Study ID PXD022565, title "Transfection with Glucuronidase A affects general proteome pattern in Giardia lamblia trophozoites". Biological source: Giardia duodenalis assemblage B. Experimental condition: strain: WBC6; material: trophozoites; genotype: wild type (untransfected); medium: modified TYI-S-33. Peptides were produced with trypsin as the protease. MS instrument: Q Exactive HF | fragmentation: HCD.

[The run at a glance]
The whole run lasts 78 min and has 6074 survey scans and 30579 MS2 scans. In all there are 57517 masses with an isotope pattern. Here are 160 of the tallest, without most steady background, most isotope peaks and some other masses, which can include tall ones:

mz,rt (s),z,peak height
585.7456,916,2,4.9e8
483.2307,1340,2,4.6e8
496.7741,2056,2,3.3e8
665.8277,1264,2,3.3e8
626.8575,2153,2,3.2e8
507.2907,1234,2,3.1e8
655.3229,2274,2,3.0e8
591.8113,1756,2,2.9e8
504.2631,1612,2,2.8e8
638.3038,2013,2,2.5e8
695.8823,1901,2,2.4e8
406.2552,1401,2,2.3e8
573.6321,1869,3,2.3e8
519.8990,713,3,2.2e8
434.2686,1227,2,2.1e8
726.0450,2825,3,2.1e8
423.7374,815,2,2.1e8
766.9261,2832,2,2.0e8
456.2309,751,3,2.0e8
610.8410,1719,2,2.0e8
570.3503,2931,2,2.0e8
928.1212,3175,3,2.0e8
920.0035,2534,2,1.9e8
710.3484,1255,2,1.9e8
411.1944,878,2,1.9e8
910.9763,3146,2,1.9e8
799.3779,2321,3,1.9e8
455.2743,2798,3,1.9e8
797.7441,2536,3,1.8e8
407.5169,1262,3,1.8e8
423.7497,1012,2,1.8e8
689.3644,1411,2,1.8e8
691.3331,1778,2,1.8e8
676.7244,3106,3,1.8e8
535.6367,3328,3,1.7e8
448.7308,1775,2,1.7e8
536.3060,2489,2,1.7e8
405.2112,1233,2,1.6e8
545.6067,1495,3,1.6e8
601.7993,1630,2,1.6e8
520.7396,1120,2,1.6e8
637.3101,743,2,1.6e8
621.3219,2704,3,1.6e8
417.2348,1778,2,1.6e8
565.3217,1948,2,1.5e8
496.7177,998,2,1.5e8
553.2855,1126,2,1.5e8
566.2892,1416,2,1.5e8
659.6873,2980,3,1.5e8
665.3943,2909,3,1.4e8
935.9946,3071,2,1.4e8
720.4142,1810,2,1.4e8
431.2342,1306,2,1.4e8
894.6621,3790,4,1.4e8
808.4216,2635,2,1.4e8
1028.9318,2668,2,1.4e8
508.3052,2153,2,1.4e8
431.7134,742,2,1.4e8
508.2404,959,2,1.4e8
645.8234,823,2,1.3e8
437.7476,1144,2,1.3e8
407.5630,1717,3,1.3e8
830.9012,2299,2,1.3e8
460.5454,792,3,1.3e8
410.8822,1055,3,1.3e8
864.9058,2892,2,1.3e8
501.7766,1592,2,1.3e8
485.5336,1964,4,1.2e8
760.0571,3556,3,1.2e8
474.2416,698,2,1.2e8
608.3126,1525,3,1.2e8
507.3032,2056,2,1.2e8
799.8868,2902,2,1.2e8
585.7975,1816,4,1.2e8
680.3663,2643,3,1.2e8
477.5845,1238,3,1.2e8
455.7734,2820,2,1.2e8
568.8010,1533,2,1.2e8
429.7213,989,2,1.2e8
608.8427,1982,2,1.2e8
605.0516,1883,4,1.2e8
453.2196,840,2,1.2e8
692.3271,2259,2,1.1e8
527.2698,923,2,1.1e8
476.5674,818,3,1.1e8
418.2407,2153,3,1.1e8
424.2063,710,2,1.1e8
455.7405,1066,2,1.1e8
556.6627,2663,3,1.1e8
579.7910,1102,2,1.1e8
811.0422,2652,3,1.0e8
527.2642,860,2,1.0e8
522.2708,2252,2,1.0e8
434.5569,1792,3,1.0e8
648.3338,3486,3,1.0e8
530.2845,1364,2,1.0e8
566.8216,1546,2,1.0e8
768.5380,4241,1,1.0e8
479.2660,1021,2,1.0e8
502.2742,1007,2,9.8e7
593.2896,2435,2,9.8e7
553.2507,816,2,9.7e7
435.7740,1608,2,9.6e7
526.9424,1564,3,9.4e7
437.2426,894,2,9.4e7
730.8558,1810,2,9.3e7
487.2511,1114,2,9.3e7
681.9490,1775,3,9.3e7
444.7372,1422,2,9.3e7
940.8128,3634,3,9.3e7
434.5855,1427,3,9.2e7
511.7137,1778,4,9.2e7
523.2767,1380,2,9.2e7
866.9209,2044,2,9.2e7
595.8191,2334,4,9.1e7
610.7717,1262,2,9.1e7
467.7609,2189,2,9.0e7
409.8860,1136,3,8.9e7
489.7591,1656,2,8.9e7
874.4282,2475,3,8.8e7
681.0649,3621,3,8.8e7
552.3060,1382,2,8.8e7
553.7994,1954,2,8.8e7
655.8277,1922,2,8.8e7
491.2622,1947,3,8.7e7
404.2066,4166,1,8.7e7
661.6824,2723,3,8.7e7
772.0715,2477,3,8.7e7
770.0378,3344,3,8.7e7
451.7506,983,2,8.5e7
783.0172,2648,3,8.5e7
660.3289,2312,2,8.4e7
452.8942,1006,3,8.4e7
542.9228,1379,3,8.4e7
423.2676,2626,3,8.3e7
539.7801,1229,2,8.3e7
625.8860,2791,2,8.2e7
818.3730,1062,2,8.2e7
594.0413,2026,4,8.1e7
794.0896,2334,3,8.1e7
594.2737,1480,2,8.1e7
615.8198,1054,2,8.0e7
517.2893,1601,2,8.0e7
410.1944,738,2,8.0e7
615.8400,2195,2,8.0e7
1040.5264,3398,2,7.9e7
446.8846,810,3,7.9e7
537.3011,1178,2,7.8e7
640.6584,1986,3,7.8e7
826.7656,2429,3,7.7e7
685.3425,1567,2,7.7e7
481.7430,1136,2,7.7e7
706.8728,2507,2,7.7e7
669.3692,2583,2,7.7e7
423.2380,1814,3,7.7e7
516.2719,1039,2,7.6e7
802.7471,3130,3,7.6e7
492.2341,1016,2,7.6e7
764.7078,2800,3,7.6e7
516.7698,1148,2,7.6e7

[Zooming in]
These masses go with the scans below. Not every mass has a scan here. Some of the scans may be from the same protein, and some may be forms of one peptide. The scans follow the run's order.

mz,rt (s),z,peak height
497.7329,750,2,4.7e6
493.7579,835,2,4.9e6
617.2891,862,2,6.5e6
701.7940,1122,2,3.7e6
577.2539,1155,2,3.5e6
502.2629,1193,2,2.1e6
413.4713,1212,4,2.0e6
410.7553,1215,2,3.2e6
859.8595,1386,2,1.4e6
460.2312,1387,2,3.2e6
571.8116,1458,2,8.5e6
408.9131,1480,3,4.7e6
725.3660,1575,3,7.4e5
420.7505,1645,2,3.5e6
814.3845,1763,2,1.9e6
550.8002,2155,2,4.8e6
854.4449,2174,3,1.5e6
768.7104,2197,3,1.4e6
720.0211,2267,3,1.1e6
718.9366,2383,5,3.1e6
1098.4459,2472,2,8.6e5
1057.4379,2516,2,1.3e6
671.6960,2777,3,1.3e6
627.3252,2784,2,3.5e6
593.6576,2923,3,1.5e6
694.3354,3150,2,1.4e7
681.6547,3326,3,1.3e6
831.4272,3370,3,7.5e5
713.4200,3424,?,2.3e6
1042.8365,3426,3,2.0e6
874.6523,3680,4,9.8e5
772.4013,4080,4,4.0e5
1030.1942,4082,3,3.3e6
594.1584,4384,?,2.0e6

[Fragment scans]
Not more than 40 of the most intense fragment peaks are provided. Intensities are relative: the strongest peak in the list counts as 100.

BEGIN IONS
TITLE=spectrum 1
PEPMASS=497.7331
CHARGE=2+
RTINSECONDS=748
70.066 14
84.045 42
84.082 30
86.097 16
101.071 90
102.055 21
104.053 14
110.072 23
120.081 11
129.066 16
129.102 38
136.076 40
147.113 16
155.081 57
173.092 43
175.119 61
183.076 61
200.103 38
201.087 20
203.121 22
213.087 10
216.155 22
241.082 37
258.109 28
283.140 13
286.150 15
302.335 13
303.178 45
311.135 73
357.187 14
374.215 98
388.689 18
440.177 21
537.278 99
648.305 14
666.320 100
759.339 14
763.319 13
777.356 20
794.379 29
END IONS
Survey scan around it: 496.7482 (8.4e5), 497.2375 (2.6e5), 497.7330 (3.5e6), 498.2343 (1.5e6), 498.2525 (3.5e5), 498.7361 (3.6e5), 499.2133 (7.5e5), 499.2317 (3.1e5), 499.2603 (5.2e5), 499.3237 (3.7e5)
Best candidate: EAQEYAQR
Confidence in the match: 99%
Close rivals: none found
Protein: Putative Spindle pole protein (QR46_3283, A0A132NRQ5)
Peak assignments:
84.05,imm. E-H2O
101.07,imm. Q
102.06,a(1)
136.08,imm. Y
173.09,a(2)
175.12,y(1)
183.08,b(2)-H2O
200.10,int. AQ
201.09,b(2)
258.11,int. QE
286.15,y(2)-NH3
303.18,y(2)
311.14,b(3)-H2O
357.19,y(3)-NH3
374.22,y(3)
388.69,y(6)-H2O²⁺
440.18,b(4)-H2O
537.28,y(4)
648.31,y(5)-H2O
666.32,y(5)
777.36,y(6)-NH3
794.38,y(6)

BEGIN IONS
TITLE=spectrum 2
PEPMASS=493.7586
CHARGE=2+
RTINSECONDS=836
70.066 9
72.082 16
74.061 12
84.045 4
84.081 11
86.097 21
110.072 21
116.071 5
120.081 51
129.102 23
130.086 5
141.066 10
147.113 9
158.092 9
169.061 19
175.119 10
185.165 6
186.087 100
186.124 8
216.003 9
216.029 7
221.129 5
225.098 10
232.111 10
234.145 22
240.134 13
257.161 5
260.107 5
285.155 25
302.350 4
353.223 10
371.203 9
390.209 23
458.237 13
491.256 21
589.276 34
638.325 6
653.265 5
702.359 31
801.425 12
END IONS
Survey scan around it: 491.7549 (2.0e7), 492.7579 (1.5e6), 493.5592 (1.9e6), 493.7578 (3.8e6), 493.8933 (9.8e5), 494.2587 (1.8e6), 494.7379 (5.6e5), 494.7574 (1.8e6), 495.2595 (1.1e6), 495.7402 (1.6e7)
Best candidate: ANVIMSHSK
Confidence in the match: 99%
Close rivals: none found
Protein: Protein 21.1 (QR46_3204, A0A132NS16)
Peak assignments:
72.08,imm. V
84.08,imm. K-NH3
86.10,imm. L/I
110.07,imm. H
129.10,y(1)-H2O
130.09,y(1)-NH3
147.11,y(1)
158.09,a(2)
169.06,b(2)-NH3
186.09,b(2)
225.10,int. SH
234.15,y(2)
257.16,a(3)
285.16,b(3)
371.20,y(3)
458.24,y(4)
589.28,y(5)
702.36,y(6)
801.43,y(7)
Probably mixed in: AGASHGGDSTFTGASR, charge 3, m/z 493.56; its peaks: y(1) 175.12, y(4) 390.21, y(5) 491.26, y(6) 638.33, b(8) 653.27

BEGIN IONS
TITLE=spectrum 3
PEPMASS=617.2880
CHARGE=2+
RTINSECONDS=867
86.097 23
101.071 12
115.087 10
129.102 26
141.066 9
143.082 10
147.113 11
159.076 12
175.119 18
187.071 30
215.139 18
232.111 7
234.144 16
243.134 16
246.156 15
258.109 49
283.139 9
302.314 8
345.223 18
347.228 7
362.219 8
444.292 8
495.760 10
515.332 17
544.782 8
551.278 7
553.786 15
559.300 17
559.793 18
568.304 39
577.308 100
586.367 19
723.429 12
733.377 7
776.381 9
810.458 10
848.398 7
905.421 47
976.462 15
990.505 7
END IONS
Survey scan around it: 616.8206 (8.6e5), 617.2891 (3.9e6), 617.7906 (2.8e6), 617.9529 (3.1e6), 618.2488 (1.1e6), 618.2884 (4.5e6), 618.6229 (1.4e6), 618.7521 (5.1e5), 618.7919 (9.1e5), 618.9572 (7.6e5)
Best candidate: ADAAGDQEELSK
Confidence in the match: 90%
Close rivals: none found
Peak assignments:
86.10,imm. L/I
101.07,imm. Q
129.10,y(1)-H2O
147.11,y(1)
159.08,a(2)
187.07,b(2)
234.14,y(2)
258.11,b(3)
347.23,y(3)
733.38,y(6)
848.40,y(7)
905.42,y(8)
976.46,y(9)

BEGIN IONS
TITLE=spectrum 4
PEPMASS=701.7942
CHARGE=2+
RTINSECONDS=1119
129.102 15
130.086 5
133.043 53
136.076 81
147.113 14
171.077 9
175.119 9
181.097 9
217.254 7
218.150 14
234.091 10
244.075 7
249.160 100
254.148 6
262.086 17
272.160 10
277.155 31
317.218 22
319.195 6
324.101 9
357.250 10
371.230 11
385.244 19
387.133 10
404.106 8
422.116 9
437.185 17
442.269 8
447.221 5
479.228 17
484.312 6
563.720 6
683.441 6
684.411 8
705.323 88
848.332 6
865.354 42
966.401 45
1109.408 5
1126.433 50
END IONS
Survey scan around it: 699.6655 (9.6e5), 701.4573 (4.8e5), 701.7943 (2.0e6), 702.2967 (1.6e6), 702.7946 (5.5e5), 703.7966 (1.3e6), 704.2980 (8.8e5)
Best candidate: LYC[Carbamidomethyl]TC[Carbamidomethyl]PEC[Carbamidomethyl]TAK
Confidence in the match: 99%
Close rivals: none found
Protein: Protein 21.1 (QR46_3204, A0A132NS16)
Peak assignments:
129.10,y(1)-H2O
130.09,y(1)-NH3
133.04,imm. C(cam)
136.08,imm. Y
147.11,y(1)
218.15,y(2)
234.09,int. C[Carbamidomethyl]T-CO
244.08,int. C[Carbamidomethyl]T-H2O
249.16,a(2)
262.09,int. C[Carbamidomethyl]T
277.16,b(2)
319.20,y(3)
324.10,int. YC[Carbamidomethyl]
387.13,int. C[Carbamidomethyl]PE
404.11,int. C[Carbamidomethyl]TC[Carbamidomethyl]-H2O
422.12,int. C[Carbamidomethyl]TC[Carbamidomethyl]
437.19,b(3)
479.23,y(4)
563.72,y(9)²⁺
705.32,y(6)
848.33,y(7)-NH3
865.35,y(7)
966.40,y(8)
1109.41,y(9)-NH3
1126.43,y(9)

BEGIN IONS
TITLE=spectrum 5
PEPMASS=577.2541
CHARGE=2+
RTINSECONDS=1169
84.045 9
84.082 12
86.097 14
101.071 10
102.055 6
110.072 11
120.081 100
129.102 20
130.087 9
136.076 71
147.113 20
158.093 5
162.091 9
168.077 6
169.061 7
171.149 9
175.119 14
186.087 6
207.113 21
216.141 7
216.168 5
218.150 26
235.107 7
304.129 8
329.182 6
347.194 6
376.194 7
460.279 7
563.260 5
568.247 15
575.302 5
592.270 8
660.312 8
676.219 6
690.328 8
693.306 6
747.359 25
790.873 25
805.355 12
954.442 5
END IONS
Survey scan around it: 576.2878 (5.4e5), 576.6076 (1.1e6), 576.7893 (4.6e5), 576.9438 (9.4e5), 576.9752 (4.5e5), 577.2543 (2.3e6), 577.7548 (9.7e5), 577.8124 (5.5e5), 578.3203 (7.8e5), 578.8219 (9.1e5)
Best candidate: QGYDDDLEAK
Confidence in the match: 99%
Close rivals: none found
Protein: Putative Spindle pole protein (QR46_3283, A0A132NRQ5)
Peak assignments:
84.05,imm. E-H2O
84.08,imm. K-NH3
86.10,imm. L/I
101.07,a(1)
102.06,imm. E
129.10,y(1)-H2O
130.09,y(1)-NH3
136.08,imm. Y
147.11,y(1)
158.09,a(2)
168.08,b(2)-H2O
169.06,b(2)-NH3
186.09,b(2)
218.15,y(2)
329.18,y(3)-H2O
347.19,y(3)
460.28,y(4)
568.25,precursor-H2O²⁺
575.30,y(5)
676.22,b(6)-H2O
690.33,y(6)
805.36,y(7)

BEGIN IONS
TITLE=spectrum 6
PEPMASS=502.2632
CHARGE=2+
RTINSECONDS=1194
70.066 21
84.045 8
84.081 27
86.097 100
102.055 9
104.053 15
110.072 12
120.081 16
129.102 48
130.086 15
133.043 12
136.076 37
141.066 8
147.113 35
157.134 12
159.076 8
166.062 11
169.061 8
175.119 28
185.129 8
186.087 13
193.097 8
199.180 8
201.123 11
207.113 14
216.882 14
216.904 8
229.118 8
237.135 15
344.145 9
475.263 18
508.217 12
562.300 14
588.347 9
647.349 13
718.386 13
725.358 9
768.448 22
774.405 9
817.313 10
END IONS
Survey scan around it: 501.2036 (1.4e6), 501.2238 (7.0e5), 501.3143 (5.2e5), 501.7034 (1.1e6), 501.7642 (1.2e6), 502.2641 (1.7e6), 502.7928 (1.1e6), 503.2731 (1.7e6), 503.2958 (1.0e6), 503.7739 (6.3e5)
Best candidate: GDIANAVTSR
Confidence in the match: 80%
Close rivals: none found
Peak assignments:
86.10,imm. L/I
175.12,y(1)
647.35,y(6)
718.39,y(7)
725.36,b(8)-NH3

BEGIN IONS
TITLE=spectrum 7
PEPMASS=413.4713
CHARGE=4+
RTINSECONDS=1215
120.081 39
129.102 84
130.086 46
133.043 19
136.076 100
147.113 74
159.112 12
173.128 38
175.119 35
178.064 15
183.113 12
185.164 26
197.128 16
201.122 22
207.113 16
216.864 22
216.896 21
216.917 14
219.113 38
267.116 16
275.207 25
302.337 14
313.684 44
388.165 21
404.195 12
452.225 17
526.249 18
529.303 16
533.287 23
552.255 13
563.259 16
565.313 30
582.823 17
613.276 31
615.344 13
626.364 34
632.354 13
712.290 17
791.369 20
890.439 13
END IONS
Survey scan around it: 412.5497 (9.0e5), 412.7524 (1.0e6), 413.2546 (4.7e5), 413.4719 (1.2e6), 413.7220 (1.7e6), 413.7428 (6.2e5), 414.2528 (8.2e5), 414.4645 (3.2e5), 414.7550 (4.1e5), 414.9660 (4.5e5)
Best candidate: VC[Carbamidomethyl]QVVNRYEIDKK
Confidence in the match: 99%
Close rivals: none found
Protein: Protein 21.1 (QR46_3204, A0A132NS16)
Peak assignments:
129.10,y(1)-H2O
130.09,y(1)-NH3
133.04,imm. C(cam)
136.08,imm. Y
147.11,y(1)
275.21,y(2)
388.17,b(3)
533.29,y(8)²⁺
563.26,int. NRYE
582.82,y(9)²⁺
632.35,y(5)

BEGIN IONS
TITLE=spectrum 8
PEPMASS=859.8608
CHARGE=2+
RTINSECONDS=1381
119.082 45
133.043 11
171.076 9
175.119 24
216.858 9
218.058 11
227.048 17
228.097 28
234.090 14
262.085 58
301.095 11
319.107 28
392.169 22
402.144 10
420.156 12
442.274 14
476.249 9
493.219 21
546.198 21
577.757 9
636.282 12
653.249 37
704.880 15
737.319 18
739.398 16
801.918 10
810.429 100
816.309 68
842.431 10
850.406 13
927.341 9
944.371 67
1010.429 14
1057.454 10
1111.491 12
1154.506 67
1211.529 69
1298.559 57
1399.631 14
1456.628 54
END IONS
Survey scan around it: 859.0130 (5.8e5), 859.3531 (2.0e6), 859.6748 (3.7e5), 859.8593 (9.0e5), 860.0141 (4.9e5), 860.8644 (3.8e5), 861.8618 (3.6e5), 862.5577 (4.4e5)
Best candidate: TC[Carbamidomethyl]GTSGPIQYC[Carbamidomethyl]TGC[Carbamidomethyl]R with an M+1 precursor
Confidence in the match: 99%
Close rivals: none found
Peak assignments:
133.04,imm. C(cam)
175.12,y(1)
218.06,int. C[Carbamidomethyl]G
234.09,a(2)
262.09,b(2)
301.10,b(3)-H2O
319.11,b(3)
392.17,y(3)
402.14,b(4)-H2O
420.16,b(4)
493.22,y(4)
546.20,b(6)-H2O
577.76,y(9)²⁺
653.25,y(5)
816.31,y(6)
927.34,y(7)-NH3
944.37,y(7)
1057.45,y(8)
1154.51,y(9)
1211.53,y(10)
1298.56,y(11)
1456.63,y(13)

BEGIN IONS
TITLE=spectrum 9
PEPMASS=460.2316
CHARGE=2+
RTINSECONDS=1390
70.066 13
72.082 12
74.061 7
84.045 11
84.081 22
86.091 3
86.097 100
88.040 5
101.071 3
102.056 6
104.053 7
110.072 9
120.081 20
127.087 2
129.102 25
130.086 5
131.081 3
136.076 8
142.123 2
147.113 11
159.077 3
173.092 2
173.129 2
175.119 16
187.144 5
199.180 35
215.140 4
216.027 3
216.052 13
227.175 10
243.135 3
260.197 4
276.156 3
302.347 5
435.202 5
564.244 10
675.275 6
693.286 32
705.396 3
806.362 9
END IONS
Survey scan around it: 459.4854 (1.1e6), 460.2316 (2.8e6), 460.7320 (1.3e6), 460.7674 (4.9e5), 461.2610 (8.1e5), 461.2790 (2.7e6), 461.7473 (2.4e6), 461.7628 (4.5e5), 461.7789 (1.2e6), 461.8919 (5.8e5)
Best candidate: LLEEMER
Confidence in the match: 99%
Close rivals: none found
Protein: Putative Spindle pole protein (QR46_3283, A0A132NRQ5)
Peak assignments:
84.05,imm. E-H2O
86.10,imm. L/I
102.06,imm. E
104.05,imm. M
175.12,y(1)
199.18,a(2)
215.14,int. LE-CO
227.18,b(2)
243.14,int. LE
435.20,y(3)
564.24,y(4)
675.28,y(5)-H2O
693.29,y(5)
806.36,y(6)

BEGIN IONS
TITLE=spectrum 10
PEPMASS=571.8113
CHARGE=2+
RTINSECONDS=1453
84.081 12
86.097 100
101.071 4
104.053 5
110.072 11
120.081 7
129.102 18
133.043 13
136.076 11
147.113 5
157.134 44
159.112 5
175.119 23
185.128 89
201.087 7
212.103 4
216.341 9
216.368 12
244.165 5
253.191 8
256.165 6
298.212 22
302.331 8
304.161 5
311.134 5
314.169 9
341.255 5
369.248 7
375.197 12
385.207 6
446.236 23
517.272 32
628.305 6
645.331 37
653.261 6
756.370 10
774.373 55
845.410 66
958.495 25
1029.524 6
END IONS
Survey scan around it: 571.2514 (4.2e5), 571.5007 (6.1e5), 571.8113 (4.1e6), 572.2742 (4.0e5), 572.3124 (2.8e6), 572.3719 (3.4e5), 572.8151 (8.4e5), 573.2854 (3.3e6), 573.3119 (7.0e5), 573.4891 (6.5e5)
Best candidate: LALAEQAAAER
Confidence in the match: 99%
Close rivals: none found
Protein: Protein 21.1 (QR46_3204, A0A132NS16)
Peak assignments:
86.10,imm. L/I
101.07,imm. Q
157.13,a(2)
175.12,y(1)
185.13,b(2)
201.09,int. AE
256.17,int. ALA
298.21,b(3)
304.16,y(2)
314.17,int. LAE
341.26,a(4)
369.25,b(4)
375.20,y(3)
385.21,int. ALAE
446.24,y(4)
517.27,y(5)
628.31,y(6)-NH3
645.33,y(6)
756.37,y(7)-H2O
774.37,y(7)
845.41,y(8)
958.50,y(9)
1029.52,y(10)

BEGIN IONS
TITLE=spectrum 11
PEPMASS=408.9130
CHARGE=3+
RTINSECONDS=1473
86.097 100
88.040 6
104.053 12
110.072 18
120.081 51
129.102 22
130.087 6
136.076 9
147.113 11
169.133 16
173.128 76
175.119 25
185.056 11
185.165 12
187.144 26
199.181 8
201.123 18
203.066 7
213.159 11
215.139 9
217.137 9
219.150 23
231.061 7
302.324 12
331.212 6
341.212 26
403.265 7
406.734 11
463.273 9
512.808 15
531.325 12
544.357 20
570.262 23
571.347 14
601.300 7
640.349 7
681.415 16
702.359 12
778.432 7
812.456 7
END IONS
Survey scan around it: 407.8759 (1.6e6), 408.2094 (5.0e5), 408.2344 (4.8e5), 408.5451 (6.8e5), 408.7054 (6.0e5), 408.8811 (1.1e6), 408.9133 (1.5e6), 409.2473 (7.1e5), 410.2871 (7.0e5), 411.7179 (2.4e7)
Best candidate: SIVLMHGALKR
Confidence in the match: 99%
Close rivals: none found
Protein: Protein 21.1 (QR46_3204, A0A132NS16)
Peak assignments:
86.10,imm. L/I
104.05,imm. M
110.07,imm. H
173.13,a(2)
175.12,y(1)
185.17,int. IV-CO
201.12,b(2)
213.16,int. IV
341.21,y(6)²⁺
406.73,y(7)²⁺
463.27,y(8)²⁺
512.81,y(9)²⁺
544.36,y(5)
681.42,y(6)
812.46,y(7)

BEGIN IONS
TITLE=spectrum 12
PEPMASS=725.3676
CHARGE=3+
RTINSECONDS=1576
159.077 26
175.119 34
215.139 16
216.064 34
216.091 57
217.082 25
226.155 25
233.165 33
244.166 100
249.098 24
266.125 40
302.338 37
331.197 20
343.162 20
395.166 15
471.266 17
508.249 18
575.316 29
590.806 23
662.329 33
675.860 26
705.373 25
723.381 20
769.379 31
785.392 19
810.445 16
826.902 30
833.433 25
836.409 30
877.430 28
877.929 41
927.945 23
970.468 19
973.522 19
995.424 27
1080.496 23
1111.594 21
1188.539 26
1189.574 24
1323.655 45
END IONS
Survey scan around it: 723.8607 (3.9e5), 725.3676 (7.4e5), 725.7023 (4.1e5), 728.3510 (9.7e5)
Best candidate: HQELSKQPDYDKFNSLPK
Confidence in the match: 90%
Close rivals: none found
Peak assignments:
226.16,y(2)-H2O
244.17,y(2)
249.10,b(2)-NH3
266.13,b(2)
395.17,b(3)
508.25,b(4)
662.33,y(11)²⁺
705.37,b(6)-H2O
723.38,b(6)
833.43,b(7)-H2O
1111.59,y(9)
1323.66,y(11)

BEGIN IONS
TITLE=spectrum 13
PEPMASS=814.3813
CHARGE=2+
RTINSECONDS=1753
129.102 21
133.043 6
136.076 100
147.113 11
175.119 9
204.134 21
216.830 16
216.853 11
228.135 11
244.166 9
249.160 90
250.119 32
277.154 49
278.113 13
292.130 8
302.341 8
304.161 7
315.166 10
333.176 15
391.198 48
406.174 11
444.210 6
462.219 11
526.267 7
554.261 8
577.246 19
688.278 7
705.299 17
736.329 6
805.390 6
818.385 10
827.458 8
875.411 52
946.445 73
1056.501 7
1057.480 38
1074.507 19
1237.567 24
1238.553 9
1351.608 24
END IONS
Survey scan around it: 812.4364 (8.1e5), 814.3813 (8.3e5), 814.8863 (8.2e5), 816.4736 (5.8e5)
Best candidate: YLNYQAGLQDEEGK
Confidence in the match: 99%
Close rivals: none found
Peak assignments:
129.10,y(1)-H2O
136.08,imm. Y
147.11,y(1)
204.13,y(2)
228.14,int. LN
249.16,a(2)
250.12,int. NY-CO
277.15,b(2)
278.11,int. NY
292.13,int. YQ
315.17,y(3)-H2O
333.18,y(3)
391.20,b(3)
406.17,int. NYQ
444.21,y(4)-H2O
462.22,y(4)
526.27,a(4)
554.26,b(4)
577.25,y(5)
688.28,y(6)-NH3
705.30,y(6)
736.33,b(6)-NH3
818.39,y(7)
875.41,y(8)
946.45,y(9)
1056.50,y(10)-H2O
1057.48,y(10)-NH3
1074.51,y(10)
1237.57,y(11)
1351.61,y(12)

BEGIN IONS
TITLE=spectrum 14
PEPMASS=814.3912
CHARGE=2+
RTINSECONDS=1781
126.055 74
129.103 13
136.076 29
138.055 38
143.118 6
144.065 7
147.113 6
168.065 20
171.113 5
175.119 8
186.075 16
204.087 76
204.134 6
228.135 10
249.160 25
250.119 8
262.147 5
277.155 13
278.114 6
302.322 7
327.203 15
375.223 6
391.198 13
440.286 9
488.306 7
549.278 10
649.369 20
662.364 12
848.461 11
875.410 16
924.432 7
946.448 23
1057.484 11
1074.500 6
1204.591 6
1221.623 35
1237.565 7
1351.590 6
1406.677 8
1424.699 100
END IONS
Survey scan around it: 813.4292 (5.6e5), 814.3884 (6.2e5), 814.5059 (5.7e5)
The same precursor as scan 13 and at about the same time. Shared peaks include that scan's b(2), b(3), y(1), y(2), y(8), y(9), y(10) and y(11).
Best candidate: YLNYQAGLQDEEGK
Confidence in the match: 90%
Close rivals: none found
Peak assignments:
129.10,y(1)-H2O
136.08,imm. Y
147.11,y(1)
204.13,y(2)
249.16,a(2)
277.16,b(2)
391.20,b(3)
875.41,y(8)
946.45,y(9)
1057.48,y(10)-NH3
1074.50,y(10)
1237.57,y(11)

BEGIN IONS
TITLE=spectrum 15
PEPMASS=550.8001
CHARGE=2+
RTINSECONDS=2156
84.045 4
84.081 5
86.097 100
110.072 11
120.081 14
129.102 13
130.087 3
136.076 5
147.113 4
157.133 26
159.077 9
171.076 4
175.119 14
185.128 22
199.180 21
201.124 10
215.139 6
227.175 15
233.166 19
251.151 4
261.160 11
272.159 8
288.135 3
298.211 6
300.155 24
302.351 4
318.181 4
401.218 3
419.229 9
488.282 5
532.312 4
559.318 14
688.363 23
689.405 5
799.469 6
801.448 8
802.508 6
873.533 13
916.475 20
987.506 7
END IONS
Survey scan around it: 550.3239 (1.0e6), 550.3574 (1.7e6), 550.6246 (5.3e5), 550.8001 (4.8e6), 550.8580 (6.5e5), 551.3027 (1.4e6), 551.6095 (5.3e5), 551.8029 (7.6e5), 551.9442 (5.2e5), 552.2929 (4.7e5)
Best candidate: LADIEAALER
Confidence in the match: 99%
Close rivals: none found
Protein: Putative Spindle pole protein (QR46_3283, A0A132NRQ5)
Peak assignments:
84.05,imm. E-H2O
86.10,imm. L/I
157.13,a(2)
175.12,y(1)
185.13,b(2)
272.16,a(3)
300.16,b(3)
488.28,y(4)
559.32,y(5)
688.36,y(6)
801.45,y(7)
916.48,y(8)
987.51,y(9)

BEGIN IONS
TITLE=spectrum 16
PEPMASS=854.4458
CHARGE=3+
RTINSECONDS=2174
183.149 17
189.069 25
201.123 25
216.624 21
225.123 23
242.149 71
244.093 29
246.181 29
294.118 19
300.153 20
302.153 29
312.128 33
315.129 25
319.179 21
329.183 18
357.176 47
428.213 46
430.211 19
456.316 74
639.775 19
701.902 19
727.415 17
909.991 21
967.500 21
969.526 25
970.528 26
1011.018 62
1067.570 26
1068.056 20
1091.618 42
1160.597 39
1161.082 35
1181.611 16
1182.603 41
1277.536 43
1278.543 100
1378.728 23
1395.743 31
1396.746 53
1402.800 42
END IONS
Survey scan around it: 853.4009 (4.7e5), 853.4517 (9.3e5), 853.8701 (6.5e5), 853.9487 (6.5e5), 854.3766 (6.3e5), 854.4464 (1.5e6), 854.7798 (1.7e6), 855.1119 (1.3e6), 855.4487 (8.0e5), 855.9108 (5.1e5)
Best candidate: IQDALSDSSQNPTIHQQLEPIVK
Confidence in the match: 90%
Close rivals: none found
Peak assignments:
201.12,int. LS
225.12,b(2)-NH3
242.15,b(2)
244.09,int. QD
246.18,y(2)
300.15,int. DAL
315.13,int. QDA
329.18,a(3)
357.18,b(3)
428.21,b(4)
456.32,y(4)
701.90,y(12)²⁺
909.99,y(16)²⁺
967.50,y(17)²⁺
1011.02,y(18)²⁺
1091.62,y(9)
1160.60,y(21)²⁺
1402.80,y(12)

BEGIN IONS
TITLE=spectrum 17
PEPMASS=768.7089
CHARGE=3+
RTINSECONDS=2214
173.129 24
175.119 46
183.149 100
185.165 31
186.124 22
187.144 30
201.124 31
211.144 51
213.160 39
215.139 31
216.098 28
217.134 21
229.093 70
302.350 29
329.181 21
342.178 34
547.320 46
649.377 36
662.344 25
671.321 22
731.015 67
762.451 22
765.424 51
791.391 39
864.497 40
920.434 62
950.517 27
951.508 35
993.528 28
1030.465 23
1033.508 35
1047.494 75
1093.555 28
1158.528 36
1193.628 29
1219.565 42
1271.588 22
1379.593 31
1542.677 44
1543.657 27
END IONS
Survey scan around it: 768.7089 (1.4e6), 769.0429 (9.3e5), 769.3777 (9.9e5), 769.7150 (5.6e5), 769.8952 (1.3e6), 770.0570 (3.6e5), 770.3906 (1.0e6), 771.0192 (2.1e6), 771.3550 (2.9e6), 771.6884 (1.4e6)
Best candidate: LPPNGLAVYC[Carbamidomethyl]GEIEEDGKNTK
Confidence in the match: 90%
Close rivals: none found
Peak assignments:
183.15,a(2)
211.14,b(2)
547.32,y(5)
662.34,y(6)
731.02,y(20)³⁺
762.45,b(8)
791.39,y(7)
920.43,y(8)
1033.51,y(9)
1047.49,y(19)²⁺
1219.57,y(11)
1379.59,y(12)
1542.68,y(13)

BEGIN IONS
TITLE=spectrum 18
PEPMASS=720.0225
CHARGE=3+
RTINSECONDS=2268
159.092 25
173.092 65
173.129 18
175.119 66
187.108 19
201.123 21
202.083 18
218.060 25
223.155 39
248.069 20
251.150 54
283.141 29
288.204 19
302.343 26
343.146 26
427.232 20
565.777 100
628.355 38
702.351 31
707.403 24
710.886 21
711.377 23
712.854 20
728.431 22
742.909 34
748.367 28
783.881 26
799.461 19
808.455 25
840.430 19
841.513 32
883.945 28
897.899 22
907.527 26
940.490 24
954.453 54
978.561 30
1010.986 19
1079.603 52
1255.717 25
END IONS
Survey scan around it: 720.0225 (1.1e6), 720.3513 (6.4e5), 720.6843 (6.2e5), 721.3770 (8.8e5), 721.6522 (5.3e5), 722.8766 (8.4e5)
Best candidate: HLLISFDSDPSDREEELR
Confidence in the match: 90%
Close rivals: none found
Peak assignments:
175.12,y(1)
223.16,a(2)
251.15,b(2)
288.20,y(2)
565.78,y(9)²⁺
897.90,y(15)²⁺
954.45,y(16)²⁺
1010.99,y(17)²⁺
Probably mixed in: C[Carbamidomethyl]SITAVDIFTGKK, charge 2, m/z 720.38; its peaks: b(2) 248.07, y(7) 808.46, y(8) 907.53, y(9) 978.56, y(10) 1079.60

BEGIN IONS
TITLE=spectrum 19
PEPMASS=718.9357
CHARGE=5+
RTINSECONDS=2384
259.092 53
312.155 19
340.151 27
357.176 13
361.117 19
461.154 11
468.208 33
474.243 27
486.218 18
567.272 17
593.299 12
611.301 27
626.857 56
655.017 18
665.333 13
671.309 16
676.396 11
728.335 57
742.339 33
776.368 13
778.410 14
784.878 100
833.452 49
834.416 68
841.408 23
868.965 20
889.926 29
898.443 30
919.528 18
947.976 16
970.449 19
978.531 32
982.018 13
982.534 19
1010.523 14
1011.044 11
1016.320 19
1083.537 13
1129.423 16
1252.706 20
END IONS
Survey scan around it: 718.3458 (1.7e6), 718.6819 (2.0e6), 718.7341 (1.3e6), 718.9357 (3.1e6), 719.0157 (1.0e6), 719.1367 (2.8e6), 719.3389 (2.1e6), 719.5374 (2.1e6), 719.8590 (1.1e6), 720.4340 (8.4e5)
Best candidate: AMEC[Carbamidomethyl]SC[Carbamidomethyl]YNIVNNNGPEAGQEVPHVHFHIIPR with an M+1 precursor
Confidence in the match: 55%
Close rivals: AMEC[Carbamidomethyl]SC[Carbamidomethyl]YNIVNNN[Deamidated]GPEAGQEVPHVHFHIIPR [25%]; AMEC[Carbamidomethyl]SC[Carbamidomethyl]YNIVN[Deamidated]NNGPEAGQEVPHVHFHIIPR [5%]; AMEC[Carbamidomethyl]SC[Carbamidomethyl]YNIVNN[Deamidated]NGPEAGQEVPHVHFHIIPR [5%]
A deamidated peptide is hard to tell from a heavier isotope of the unmodified one.
Peak assignments for the leading candidate:
357.18,int. QEV
626.86,y(10)²⁺
655.02,y(17)³⁺
676.40,y(11)²⁺
833.45,y(14)²⁺
868.97,y(15)²⁺
919.53,y(7)
982.02,y(17)²⁺
1010.52,y(18)²⁺
1016.32,b(8)
1129.42,b(9)
1252.71,y(10)

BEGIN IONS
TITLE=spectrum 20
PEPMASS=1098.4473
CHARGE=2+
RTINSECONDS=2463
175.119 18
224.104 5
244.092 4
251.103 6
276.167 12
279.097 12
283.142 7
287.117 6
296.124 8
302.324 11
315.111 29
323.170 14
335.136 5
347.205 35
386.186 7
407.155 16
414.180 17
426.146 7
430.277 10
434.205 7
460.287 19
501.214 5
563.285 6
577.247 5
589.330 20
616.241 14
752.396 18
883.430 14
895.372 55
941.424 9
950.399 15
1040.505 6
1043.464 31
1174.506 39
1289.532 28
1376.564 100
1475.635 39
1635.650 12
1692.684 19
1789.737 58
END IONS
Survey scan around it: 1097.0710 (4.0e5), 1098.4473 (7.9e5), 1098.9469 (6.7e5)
Best candidate: YDQPGC[Carbamidomethyl]VSDMC[Carbamidomethyl]MYEIATR
Confidence in the match: 99%
Close rivals: none found
Protein: Protein 21.1 (QR46_3204, A0A132NS16)
Peak assignments:
175.12,y(1)
244.09,int. DQ
251.10,a(2)
276.17,y(2)
279.10,b(2)
283.14,int. QPG
315.11,int. PGC[Carbamidomethyl]
347.21,y(3)
407.16,b(3)
414.18,int. PGC[Carbamidomethyl]V
460.29,y(4)
501.21,int. PGC[Carbamidomethyl]VS
589.33,y(5)
616.24,int. PGC[Carbamidomethyl]VSD
752.40,y(6)
883.43,y(7)
895.37,y(15)²⁺
950.40,y(16)-H2O²⁺
1043.46,y(8)
1174.51,y(9)
1289.53,y(10)
1376.56,y(11)
1475.64,y(12)
1635.65,y(13)
1692.68,y(14)
1789.74,y(15)

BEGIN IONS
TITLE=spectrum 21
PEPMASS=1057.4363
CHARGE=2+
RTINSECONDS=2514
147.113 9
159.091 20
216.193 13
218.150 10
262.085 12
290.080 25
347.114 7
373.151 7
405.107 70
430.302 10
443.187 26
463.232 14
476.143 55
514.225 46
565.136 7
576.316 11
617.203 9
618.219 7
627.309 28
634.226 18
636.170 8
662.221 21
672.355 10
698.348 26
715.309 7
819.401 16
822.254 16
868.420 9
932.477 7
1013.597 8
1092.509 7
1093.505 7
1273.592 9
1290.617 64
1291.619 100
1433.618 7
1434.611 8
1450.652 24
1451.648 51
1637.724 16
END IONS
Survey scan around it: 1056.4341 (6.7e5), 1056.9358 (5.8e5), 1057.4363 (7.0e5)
Best candidate: C[Carbamidomethyl]EDAWC[Carbamidomethyl]PTC[Carbamidomethyl]INELNMAK with an M+2 precursor
Confidence in the match: 99%
Close rivals: none found
Protein: Putative Spindle pole protein (QR46_3283, A0A132NRQ5)
Peak assignments:
147.11,y(1)
159.09,imm. W
218.15,y(2)
262.09,a(2)
290.08,b(2)
347.11,int. WC[Carbamidomethyl]
373.15,int. DAW
405.11,b(3)
463.23,y(4)
476.14,b(4)
576.32,y(5)
634.23,a(5)
662.22,b(5)
715.31,int. PTC[Carbamidomethyl]INE
819.40,y(7)
822.25,b(6)
932.48,y(8)
1092.51,y(9)
1093.51,y(9)+i
1273.59,y(11)-NH3
1290.62,y(11)
1291.62,y(11)+i
1433.62,y(12)-NH3
1434.61,y(12)-NH3+i
1450.65,y(12)
1451.65,y(12)+i

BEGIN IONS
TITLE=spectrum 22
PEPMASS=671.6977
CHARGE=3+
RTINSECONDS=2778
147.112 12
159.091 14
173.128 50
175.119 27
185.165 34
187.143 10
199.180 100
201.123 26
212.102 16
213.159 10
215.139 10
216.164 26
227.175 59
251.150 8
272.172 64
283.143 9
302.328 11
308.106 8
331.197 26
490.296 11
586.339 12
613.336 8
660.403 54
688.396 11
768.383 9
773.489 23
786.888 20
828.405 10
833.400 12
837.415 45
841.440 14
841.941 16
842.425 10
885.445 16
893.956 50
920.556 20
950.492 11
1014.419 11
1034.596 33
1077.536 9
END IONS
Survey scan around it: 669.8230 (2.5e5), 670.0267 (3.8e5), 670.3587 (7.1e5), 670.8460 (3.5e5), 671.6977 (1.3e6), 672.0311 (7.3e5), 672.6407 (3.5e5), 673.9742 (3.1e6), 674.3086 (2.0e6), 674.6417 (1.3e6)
Best candidate: ILLTNDDGHNFIGLTTLR
Confidence in the match: 99%
Close rivals: none found
Peak assignments:
175.12,y(1)
187.14,int. LT-CO
199.18,a(2)
215.14,int. LT
227.18,b(2)
490.30,y(4)
586.34,y(10)²⁺
660.40,y(6)
768.38,b(7)-NH3
773.49,y(7)
786.89,y(14)²⁺
828.41,y(15)-H2O²⁺
837.42,y(15)²⁺
842.43,b(8)
885.45,y(16)-NH3²⁺
893.96,y(16)²⁺
920.56,y(8)
950.49,y(17)²⁺
1034.60,y(9)

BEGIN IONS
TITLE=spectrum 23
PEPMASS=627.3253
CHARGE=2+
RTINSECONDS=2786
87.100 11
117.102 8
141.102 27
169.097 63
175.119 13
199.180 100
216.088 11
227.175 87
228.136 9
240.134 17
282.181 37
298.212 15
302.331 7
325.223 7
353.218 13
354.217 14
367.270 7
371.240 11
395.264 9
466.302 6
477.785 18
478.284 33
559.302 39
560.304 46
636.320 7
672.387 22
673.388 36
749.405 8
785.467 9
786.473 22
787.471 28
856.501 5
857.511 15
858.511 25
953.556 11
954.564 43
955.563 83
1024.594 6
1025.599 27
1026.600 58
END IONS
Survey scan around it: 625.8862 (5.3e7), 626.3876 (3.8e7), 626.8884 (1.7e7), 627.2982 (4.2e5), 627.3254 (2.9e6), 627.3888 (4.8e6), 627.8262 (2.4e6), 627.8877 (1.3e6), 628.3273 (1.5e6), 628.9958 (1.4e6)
Best candidate: VQNYLQWFR
Confidence in the match: 90%
Close rivals: none found
Protein: Protein 21.1 (QR46_3204, A0A132NS16)
Peak assignments:
175.12,y(1)
228.14,b(2)
636.32,y(4)
749.41,y(5)
Probably mixed in: IIAPALIGMPVR, charge 2, m/z 625.88; its peaks: b(2) 227.18, b(3) 298.21, y(3) 371.24, b(4) 395.26, b(5) 466.30, y(5) 559.30, y(6) 672.39, y(7) 785.47, y(9) 953.56, y(10) 1024.59

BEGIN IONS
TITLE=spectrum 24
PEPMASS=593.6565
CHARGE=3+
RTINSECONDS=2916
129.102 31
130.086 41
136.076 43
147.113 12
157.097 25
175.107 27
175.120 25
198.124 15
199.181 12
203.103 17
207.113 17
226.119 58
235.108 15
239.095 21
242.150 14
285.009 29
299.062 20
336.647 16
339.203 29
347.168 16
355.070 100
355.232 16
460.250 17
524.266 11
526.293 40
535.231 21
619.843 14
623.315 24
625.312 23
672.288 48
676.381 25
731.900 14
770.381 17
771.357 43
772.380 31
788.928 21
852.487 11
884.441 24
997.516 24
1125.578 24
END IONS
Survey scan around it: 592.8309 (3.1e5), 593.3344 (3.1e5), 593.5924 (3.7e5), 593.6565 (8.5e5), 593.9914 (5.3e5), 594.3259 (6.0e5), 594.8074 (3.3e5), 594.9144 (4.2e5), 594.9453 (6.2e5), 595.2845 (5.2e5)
Best candidate: TTPQLIQLLVHEC[Carbamidomethyl]AR
Confidence in the match: 99%
Close rivals: none found
Peak assignments:
175.11,a(2)
175.12,y(1)
203.10,b(2)
336.65,y(5)²⁺
339.20,int. PQL
355.23,int. QLI
524.27,b(5)-NH3
526.29,y(13)³⁺
535.23,y(4)
619.84,y(10)²⁺
672.29,y(5)
676.38,y(11)²⁺
731.90,y(12)-NH3²⁺
771.36,y(6)
788.93,y(13)²⁺
884.44,y(7)
997.52,y(8)
1125.58,y(9)

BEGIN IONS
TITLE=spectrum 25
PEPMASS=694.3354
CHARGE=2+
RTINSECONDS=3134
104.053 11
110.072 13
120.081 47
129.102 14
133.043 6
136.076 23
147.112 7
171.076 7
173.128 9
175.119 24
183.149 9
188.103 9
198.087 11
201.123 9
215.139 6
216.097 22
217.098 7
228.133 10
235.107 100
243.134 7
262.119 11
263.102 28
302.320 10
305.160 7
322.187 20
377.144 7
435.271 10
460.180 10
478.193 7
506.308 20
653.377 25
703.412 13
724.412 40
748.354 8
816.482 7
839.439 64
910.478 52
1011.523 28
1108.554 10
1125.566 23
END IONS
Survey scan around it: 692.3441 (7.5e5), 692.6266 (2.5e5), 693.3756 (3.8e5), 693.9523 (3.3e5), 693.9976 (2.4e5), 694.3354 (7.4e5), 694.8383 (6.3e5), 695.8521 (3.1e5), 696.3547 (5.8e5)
Best candidate: DFNTADAFAIFR
Confidence in the match: 99%
Close rivals: none found
Peak assignments:
120.08,imm. F
175.12,y(1)
188.10,int. NT-CO
198.09,int. NT-H2O
216.10,int. NT
235.11,a(2)
262.12,int. FN
263.10,b(2)
305.16,y(2)-NH3
322.19,y(2)
377.14,b(3)
435.27,y(3)
460.18,b(4)-H2O
478.19,b(4)
506.31,y(4)
653.38,y(5)
724.41,y(6)
839.44,y(7)
910.48,y(8)
1011.52,y(9)
1125.57,y(10)

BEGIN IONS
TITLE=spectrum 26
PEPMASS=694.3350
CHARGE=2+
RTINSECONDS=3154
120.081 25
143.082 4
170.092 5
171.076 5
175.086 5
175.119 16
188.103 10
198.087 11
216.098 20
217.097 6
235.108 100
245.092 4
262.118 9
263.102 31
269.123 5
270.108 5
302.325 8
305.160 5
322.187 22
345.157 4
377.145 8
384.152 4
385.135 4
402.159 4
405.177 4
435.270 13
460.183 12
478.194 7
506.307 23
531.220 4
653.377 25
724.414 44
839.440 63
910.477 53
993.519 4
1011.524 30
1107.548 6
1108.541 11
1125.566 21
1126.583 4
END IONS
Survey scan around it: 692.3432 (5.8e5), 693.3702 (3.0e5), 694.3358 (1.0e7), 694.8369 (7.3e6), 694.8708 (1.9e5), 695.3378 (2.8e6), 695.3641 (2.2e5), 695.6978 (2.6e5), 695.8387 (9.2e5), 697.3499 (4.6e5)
The same precursor as scan 25 and at about the same time. Recurring here: that scan's y(3), y(4), y(5), y(6), y(7), y(8), y(9) and y(10).
Best candidate: DFNTADAFAIFR
Confidence in the match: 99%
Close rivals: none found
Peak assignments:
120.08,imm. F
175.12,y(1)
188.10,int. NT-CO
198.09,int. NT-H2O
216.10,int. NT
235.11,a(2)
245.09,b(2)-H2O
262.12,int. FN
263.10,b(2)
305.16,y(2)-NH3
322.19,y(2)
377.15,b(3)
402.16,int. NTAD
405.18,int. ADAF
435.27,y(3)
460.18,b(4)-H2O
478.19,b(4)
506.31,y(4)
531.22,b(5)-H2O
653.38,y(5)
724.41,y(6)
839.44,y(7)
910.48,y(8)
993.52,y(9)-H2O
1011.52,y(9)
1107.55,y(10)-H2O
1108.54,y(10)-NH3
1125.57,y(10)

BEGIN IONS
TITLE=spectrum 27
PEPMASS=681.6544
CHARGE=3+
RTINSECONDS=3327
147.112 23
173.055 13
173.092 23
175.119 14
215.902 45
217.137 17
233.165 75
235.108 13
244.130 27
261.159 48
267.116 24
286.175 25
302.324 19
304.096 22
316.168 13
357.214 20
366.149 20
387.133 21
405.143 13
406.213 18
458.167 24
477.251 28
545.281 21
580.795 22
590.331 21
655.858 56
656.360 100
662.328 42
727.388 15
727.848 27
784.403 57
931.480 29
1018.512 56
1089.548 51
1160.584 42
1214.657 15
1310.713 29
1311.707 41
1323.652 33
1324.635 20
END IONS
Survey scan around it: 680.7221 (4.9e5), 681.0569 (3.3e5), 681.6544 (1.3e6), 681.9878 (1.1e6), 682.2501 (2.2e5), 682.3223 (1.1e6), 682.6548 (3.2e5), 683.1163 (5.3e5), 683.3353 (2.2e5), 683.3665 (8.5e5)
Best candidate: DGMTALMYAASFGHLAC[Carbamidomethyl]VK
Confidence in the match: 99%
Close rivals: none found
Protein: Protein 21.1 (QR46_3204, A0A132NS16)
Peak assignments:
147.11,y(1)
173.06,b(2)
173.09,int. TA
235.11,int. YA
286.18,int. TAL
304.10,b(3)
316.17,int. ALM
366.15,int. MYA
387.13,b(4)-H2O
405.14,b(4)
406.21,y(3)
458.17,b(5)-H2O
477.25,y(4)
545.28,y(10)²⁺
580.80,y(11)²⁺
590.33,y(5)
662.33,y(12)²⁺
727.39,y(6)
727.85,y(13)²⁺
784.40,y(7)
931.48,y(8)
1018.51,y(9)
1089.55,y(10)
1160.58,y(11)
1323.65,y(12)

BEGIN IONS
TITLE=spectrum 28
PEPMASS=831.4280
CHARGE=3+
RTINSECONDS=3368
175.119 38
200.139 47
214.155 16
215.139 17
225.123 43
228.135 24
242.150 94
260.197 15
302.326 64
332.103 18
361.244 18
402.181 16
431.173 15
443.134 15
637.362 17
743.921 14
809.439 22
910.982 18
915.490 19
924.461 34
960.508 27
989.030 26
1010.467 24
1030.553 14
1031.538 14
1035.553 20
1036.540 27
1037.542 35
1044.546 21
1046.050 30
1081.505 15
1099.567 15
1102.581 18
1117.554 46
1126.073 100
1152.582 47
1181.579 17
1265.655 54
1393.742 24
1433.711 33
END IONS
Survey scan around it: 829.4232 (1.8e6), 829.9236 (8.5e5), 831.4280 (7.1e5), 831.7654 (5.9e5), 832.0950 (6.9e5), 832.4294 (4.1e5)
Best candidate: LQC[Carbamidomethyl]NGVQDALKLDIDTAFETIK
Confidence in the match: 99%
Close rivals: none found
Peak assignments:
200.14,int. VQ-CO
214.16,a(2)
215.14,int. TI
225.12,b(2)-NH3
228.14,int. VQ
242.15,b(2)
260.20,y(2)
332.10,int. C[Carbamidomethyl]NG
361.24,y(3)
402.18,b(3)
431.17,int. C[Carbamidomethyl]NGV
637.36,y(5)
809.44,y(7)
910.98,y(16)²⁺
924.46,y(8)
960.51,y(17)²⁺
989.03,y(18)²⁺
1037.54,y(9)
1046.05,y(19)²⁺
1081.51,b(10)-H2O
1117.55,y(20)-NH3²⁺
1126.07,y(20)²⁺
1152.58,y(10)
1181.58,y(21)-NH3²⁺
1265.66,y(11)
1393.74,y(12)

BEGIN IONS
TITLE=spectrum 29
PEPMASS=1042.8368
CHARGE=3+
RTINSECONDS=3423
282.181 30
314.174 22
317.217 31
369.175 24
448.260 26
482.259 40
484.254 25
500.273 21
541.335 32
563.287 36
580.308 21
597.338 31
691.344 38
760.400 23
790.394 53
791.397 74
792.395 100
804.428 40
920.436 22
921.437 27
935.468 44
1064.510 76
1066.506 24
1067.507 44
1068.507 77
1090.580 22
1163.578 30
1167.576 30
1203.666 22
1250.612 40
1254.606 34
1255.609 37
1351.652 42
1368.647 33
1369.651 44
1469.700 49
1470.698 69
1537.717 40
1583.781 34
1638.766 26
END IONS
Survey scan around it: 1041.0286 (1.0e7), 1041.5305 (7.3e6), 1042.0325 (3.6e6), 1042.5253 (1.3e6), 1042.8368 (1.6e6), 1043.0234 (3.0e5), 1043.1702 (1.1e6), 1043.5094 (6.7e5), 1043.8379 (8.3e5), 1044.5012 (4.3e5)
Best candidate: IAAQNVYLEGNGAWTGETSVEMLQDMGLK with an M+1 precursor
Confidence in the match: 90%
Close rivals: none found
Peak assignments:
317.22,y(3)
448.26,y(4)
563.29,y(5)
580.31,b(6)-NH3
597.34,b(6)
691.34,y(6)
760.40,b(7)
804.43,y(7)
935.47,y(8)
1064.51,y(9)
1163.58,y(10)
1250.61,y(11)
1351.65,y(12)
1469.70,b(14)-H2O
1470.70,b(14)-NH3
1537.72,y(14)
1638.77,y(15)

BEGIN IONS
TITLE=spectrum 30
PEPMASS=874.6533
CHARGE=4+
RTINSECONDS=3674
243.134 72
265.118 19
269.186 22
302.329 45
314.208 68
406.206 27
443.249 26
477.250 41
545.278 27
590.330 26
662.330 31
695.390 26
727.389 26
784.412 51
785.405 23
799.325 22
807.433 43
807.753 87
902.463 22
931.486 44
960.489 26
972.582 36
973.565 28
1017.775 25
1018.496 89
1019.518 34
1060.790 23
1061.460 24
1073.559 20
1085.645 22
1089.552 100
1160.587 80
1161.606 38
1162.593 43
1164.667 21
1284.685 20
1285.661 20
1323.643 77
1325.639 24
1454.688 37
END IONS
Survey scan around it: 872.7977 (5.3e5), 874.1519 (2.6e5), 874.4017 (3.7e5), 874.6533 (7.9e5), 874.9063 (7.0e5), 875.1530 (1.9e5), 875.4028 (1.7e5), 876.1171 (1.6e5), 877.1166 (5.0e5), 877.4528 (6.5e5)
Best candidate: SLLEYEDC[Carbamidomethyl]VADRDGMTALMYAASFGHLAC[Carbamidomethyl]VK with an M+2 precursor
Confidence in the match: 90%
Close rivals: none found
Protein: Protein 21.1 (QR46_3204, A0A132NS16)
Peak assignments:
243.13,y(6)³⁺
314.21,b(3)
406.21,y(3)
443.25,b(4)
477.25,y(4)
545.28,y(10)²⁺
590.33,y(5)
662.33,y(12)²⁺
727.39,y(6)
784.41,y(7)
931.49,y(8)
1017.78,y(27)³⁺
1018.50,y(9)
1060.79,y(28)³⁺
1089.55,y(10)
1160.59,y(11)
1323.64,y(12)
1454.69,y(13)

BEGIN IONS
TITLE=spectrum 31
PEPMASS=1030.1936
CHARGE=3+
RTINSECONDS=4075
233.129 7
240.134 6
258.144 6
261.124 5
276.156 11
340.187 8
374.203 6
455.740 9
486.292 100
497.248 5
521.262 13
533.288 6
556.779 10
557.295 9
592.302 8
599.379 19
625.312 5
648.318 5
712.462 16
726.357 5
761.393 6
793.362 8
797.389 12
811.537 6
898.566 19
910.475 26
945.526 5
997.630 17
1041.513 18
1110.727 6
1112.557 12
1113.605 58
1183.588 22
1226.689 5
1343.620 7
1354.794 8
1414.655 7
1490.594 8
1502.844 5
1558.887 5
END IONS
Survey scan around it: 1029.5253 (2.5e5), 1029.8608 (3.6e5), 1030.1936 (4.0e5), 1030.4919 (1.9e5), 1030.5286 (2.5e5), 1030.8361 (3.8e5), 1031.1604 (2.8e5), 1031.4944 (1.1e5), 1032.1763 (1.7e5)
Best candidate: RPQDGATALMAAC[Carbamidomethyl]ANGFDEIVSVLLPLEK with an M+2 precursor
Confidence in the match: 95%
Close rivals: RPQDGATALMAAC[Carbamidomethyl]AN[Deamidated]GFDEIVSVLLPLEK with an M+1 precursor [5%]
A deamidated peptide is hard to tell from a heavier isotope of the unmodified one.
Protein: Protein 21.1 (QR46_3204, A0A132NS16)
Peak assignments for the leading candidate:
258.14,y(2)-H2O
276.16,y(2)
340.19,int. PLE
455.74,b(9)²⁺
486.29,y(4)
497.25,b(4)
521.26,b(10)²⁺
556.78,b(11)²⁺
592.30,b(12)²⁺
599.38,y(5)
625.31,b(6)
712.46,y(6)
726.36,b(7)
793.36,b(16)²⁺
797.39,b(8)
811.54,y(7)
898.57,y(8)
910.48,b(9)
997.63,y(9)
1041.51,b(10)
1110.73,y(10)
1112.56,b(11)
1183.59,b(12)
1343.62,b(13)
1354.79,y(12)
1414.66,b(14)
1558.89,y(14)

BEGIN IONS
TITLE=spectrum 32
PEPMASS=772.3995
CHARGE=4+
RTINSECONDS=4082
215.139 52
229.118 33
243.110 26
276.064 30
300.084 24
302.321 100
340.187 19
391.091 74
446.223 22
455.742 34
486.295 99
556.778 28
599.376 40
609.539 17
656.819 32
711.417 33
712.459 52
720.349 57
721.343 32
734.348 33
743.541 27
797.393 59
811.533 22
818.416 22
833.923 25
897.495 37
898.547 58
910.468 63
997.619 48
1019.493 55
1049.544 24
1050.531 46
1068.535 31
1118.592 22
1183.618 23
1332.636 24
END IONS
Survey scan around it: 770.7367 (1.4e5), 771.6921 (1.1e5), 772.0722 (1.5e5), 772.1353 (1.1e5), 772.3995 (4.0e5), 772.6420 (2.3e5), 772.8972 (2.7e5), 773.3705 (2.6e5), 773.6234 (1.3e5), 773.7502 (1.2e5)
Best candidate: RPQDGATALMAAC[Carbamidomethyl]ANGFDEIVSVLLPLEK
Confidence in the match: 90%
Close rivals: none found
Protein: Protein 21.1 (QR46_3204, A0A132NS16)
Peak assignments:
243.11,int. ANG
340.19,int. PLE
455.74,b(9)²⁺
486.30,y(4)
556.78,b(11)²⁺
599.38,y(5)
712.46,y(6)
797.39,b(8)
811.53,y(7)
898.55,y(8)
910.47,b(9)
997.62,y(9)

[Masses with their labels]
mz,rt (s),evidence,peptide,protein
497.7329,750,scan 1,EAQEYAQR,Putative Spindle pole protein (A0A132NRQ5)
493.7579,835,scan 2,ANVIMSHSK,Protein 21.1 (A0A132NS16)
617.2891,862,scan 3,ADAAGDQEELSK,-
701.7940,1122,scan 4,LYC[Carbamidomethyl]TC[Carbamidomethyl]PEC[Carbamidomethyl]TAK,Protein 21.1 (A0A132NS16)
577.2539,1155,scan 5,QGYDDDLEAK,Putative Spindle pole protein (A0A132NRQ5)
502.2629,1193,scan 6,GDIANAVTSR (uncertain),-
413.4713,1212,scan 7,VC[Carbamidomethyl]QVVNRYEIDKK,Protein 21.1 (A0A132NS16)
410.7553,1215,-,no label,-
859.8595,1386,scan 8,TC[Carbamidomethyl]GTSGPIQYC[Carbamidomethyl]TGC[Carbamidomethyl]R with an M+1 precursor,-
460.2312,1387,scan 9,LLEEMER,Putative Spindle pole protein (A0A132NRQ5)
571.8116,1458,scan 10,LALAEQAAAER,Protein 21.1 (A0A132NS16)
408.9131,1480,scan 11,SIVLMHGALKR,Protein 21.1 (A0A132NS16)
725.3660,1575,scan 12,HQELSKQPDYDKFNSLPK,-
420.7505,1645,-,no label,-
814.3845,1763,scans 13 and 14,YLNYQAGLQDEEGK,-
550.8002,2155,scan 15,LADIEAALER,Putative Spindle pole protein (A0A132NRQ5)
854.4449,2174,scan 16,IQDALSDSSQNPTIHQQLEPIVK,-
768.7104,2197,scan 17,LPPNGLAVYC[Carbamidomethyl]GEIEEDGKNTK,-
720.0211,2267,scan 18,HLLISFDSDPSDREEELR,-
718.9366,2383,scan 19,AMEC[Carbamidomethyl]SC[Carbamidomethyl]YNIVNNNGPEAGQEVPHVHFHIIPR with an M+1 precursor (uncertain),-
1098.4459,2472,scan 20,YDQPGC[Carbamidomethyl]VSDMC[Carbamidomethyl]MYEIATR,Protein 21.1 (A0A132NS16)
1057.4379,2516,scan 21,C[Carbamidomethyl]EDAWC[Carbamidomethyl]PTC[Carbamidomethyl]INELNMAK with an M+2 precursor,Putative Spindle pole protein (A0A132NRQ5)
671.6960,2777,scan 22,ILLTNDDGHNFIGLTTLR,-
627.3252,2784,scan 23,VQNYLQWFR,Protein 21.1 (A0A132NS16)
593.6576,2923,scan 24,TTPQLIQLLVHEC[Carbamidomethyl]AR,-
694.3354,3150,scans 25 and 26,DFNTADAFAIFR,-
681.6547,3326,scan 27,DGMTALMYAASFGHLAC[Carbamidomethyl]VK,Protein 21.1 (A0A132NS16)
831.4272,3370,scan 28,LQC[Carbamidomethyl]NGVQDALKLDIDTAFETIK,-
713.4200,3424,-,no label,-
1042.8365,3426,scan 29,IAAQNVYLEGNGAWTGETSVEMLQDMGLK with an M+1 precursor,-
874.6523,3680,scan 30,SLLEYEDC[Carbamidomethyl]VADRDGMTALMYAASFGHLAC[Carbamidomethyl]VK with an M+2 precursor,Protein 21.1 (A0A132NS16)
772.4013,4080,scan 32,RPQDGATALMAAC[Carbamidomethyl]ANGFDEIVSVLLPLEK,Protein 21.1 (A0A132NS16)
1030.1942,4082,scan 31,RPQDGATALMAAC[Carbamidomethyl]ANGFDEIVSVLLPLEK with an M+2 precursor,Protein 21.1 (A0A132NS16)
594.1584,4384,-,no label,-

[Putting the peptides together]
- Scans 1, 5, 9, 15 and 21: 5 peptides of Putative Spindle pole protein (QR46_3283, A0A132NRQ5). These scans cover residues 143-159, 162-168, 185-194, 239-246 and 419-428 of its 514 residues.
- Scans 2, 4, 7, 10, 11, 20, 23, 27, 30, 31 and 32: 10 peptides of Protein 21.1 (QR46_3204, A0A132NS16). These scans cover residues 24-32, 98-115, 134-144, 242-250, 278-290, 356-366, 649-659, 915-945 and 956-984 of its 1052 residues.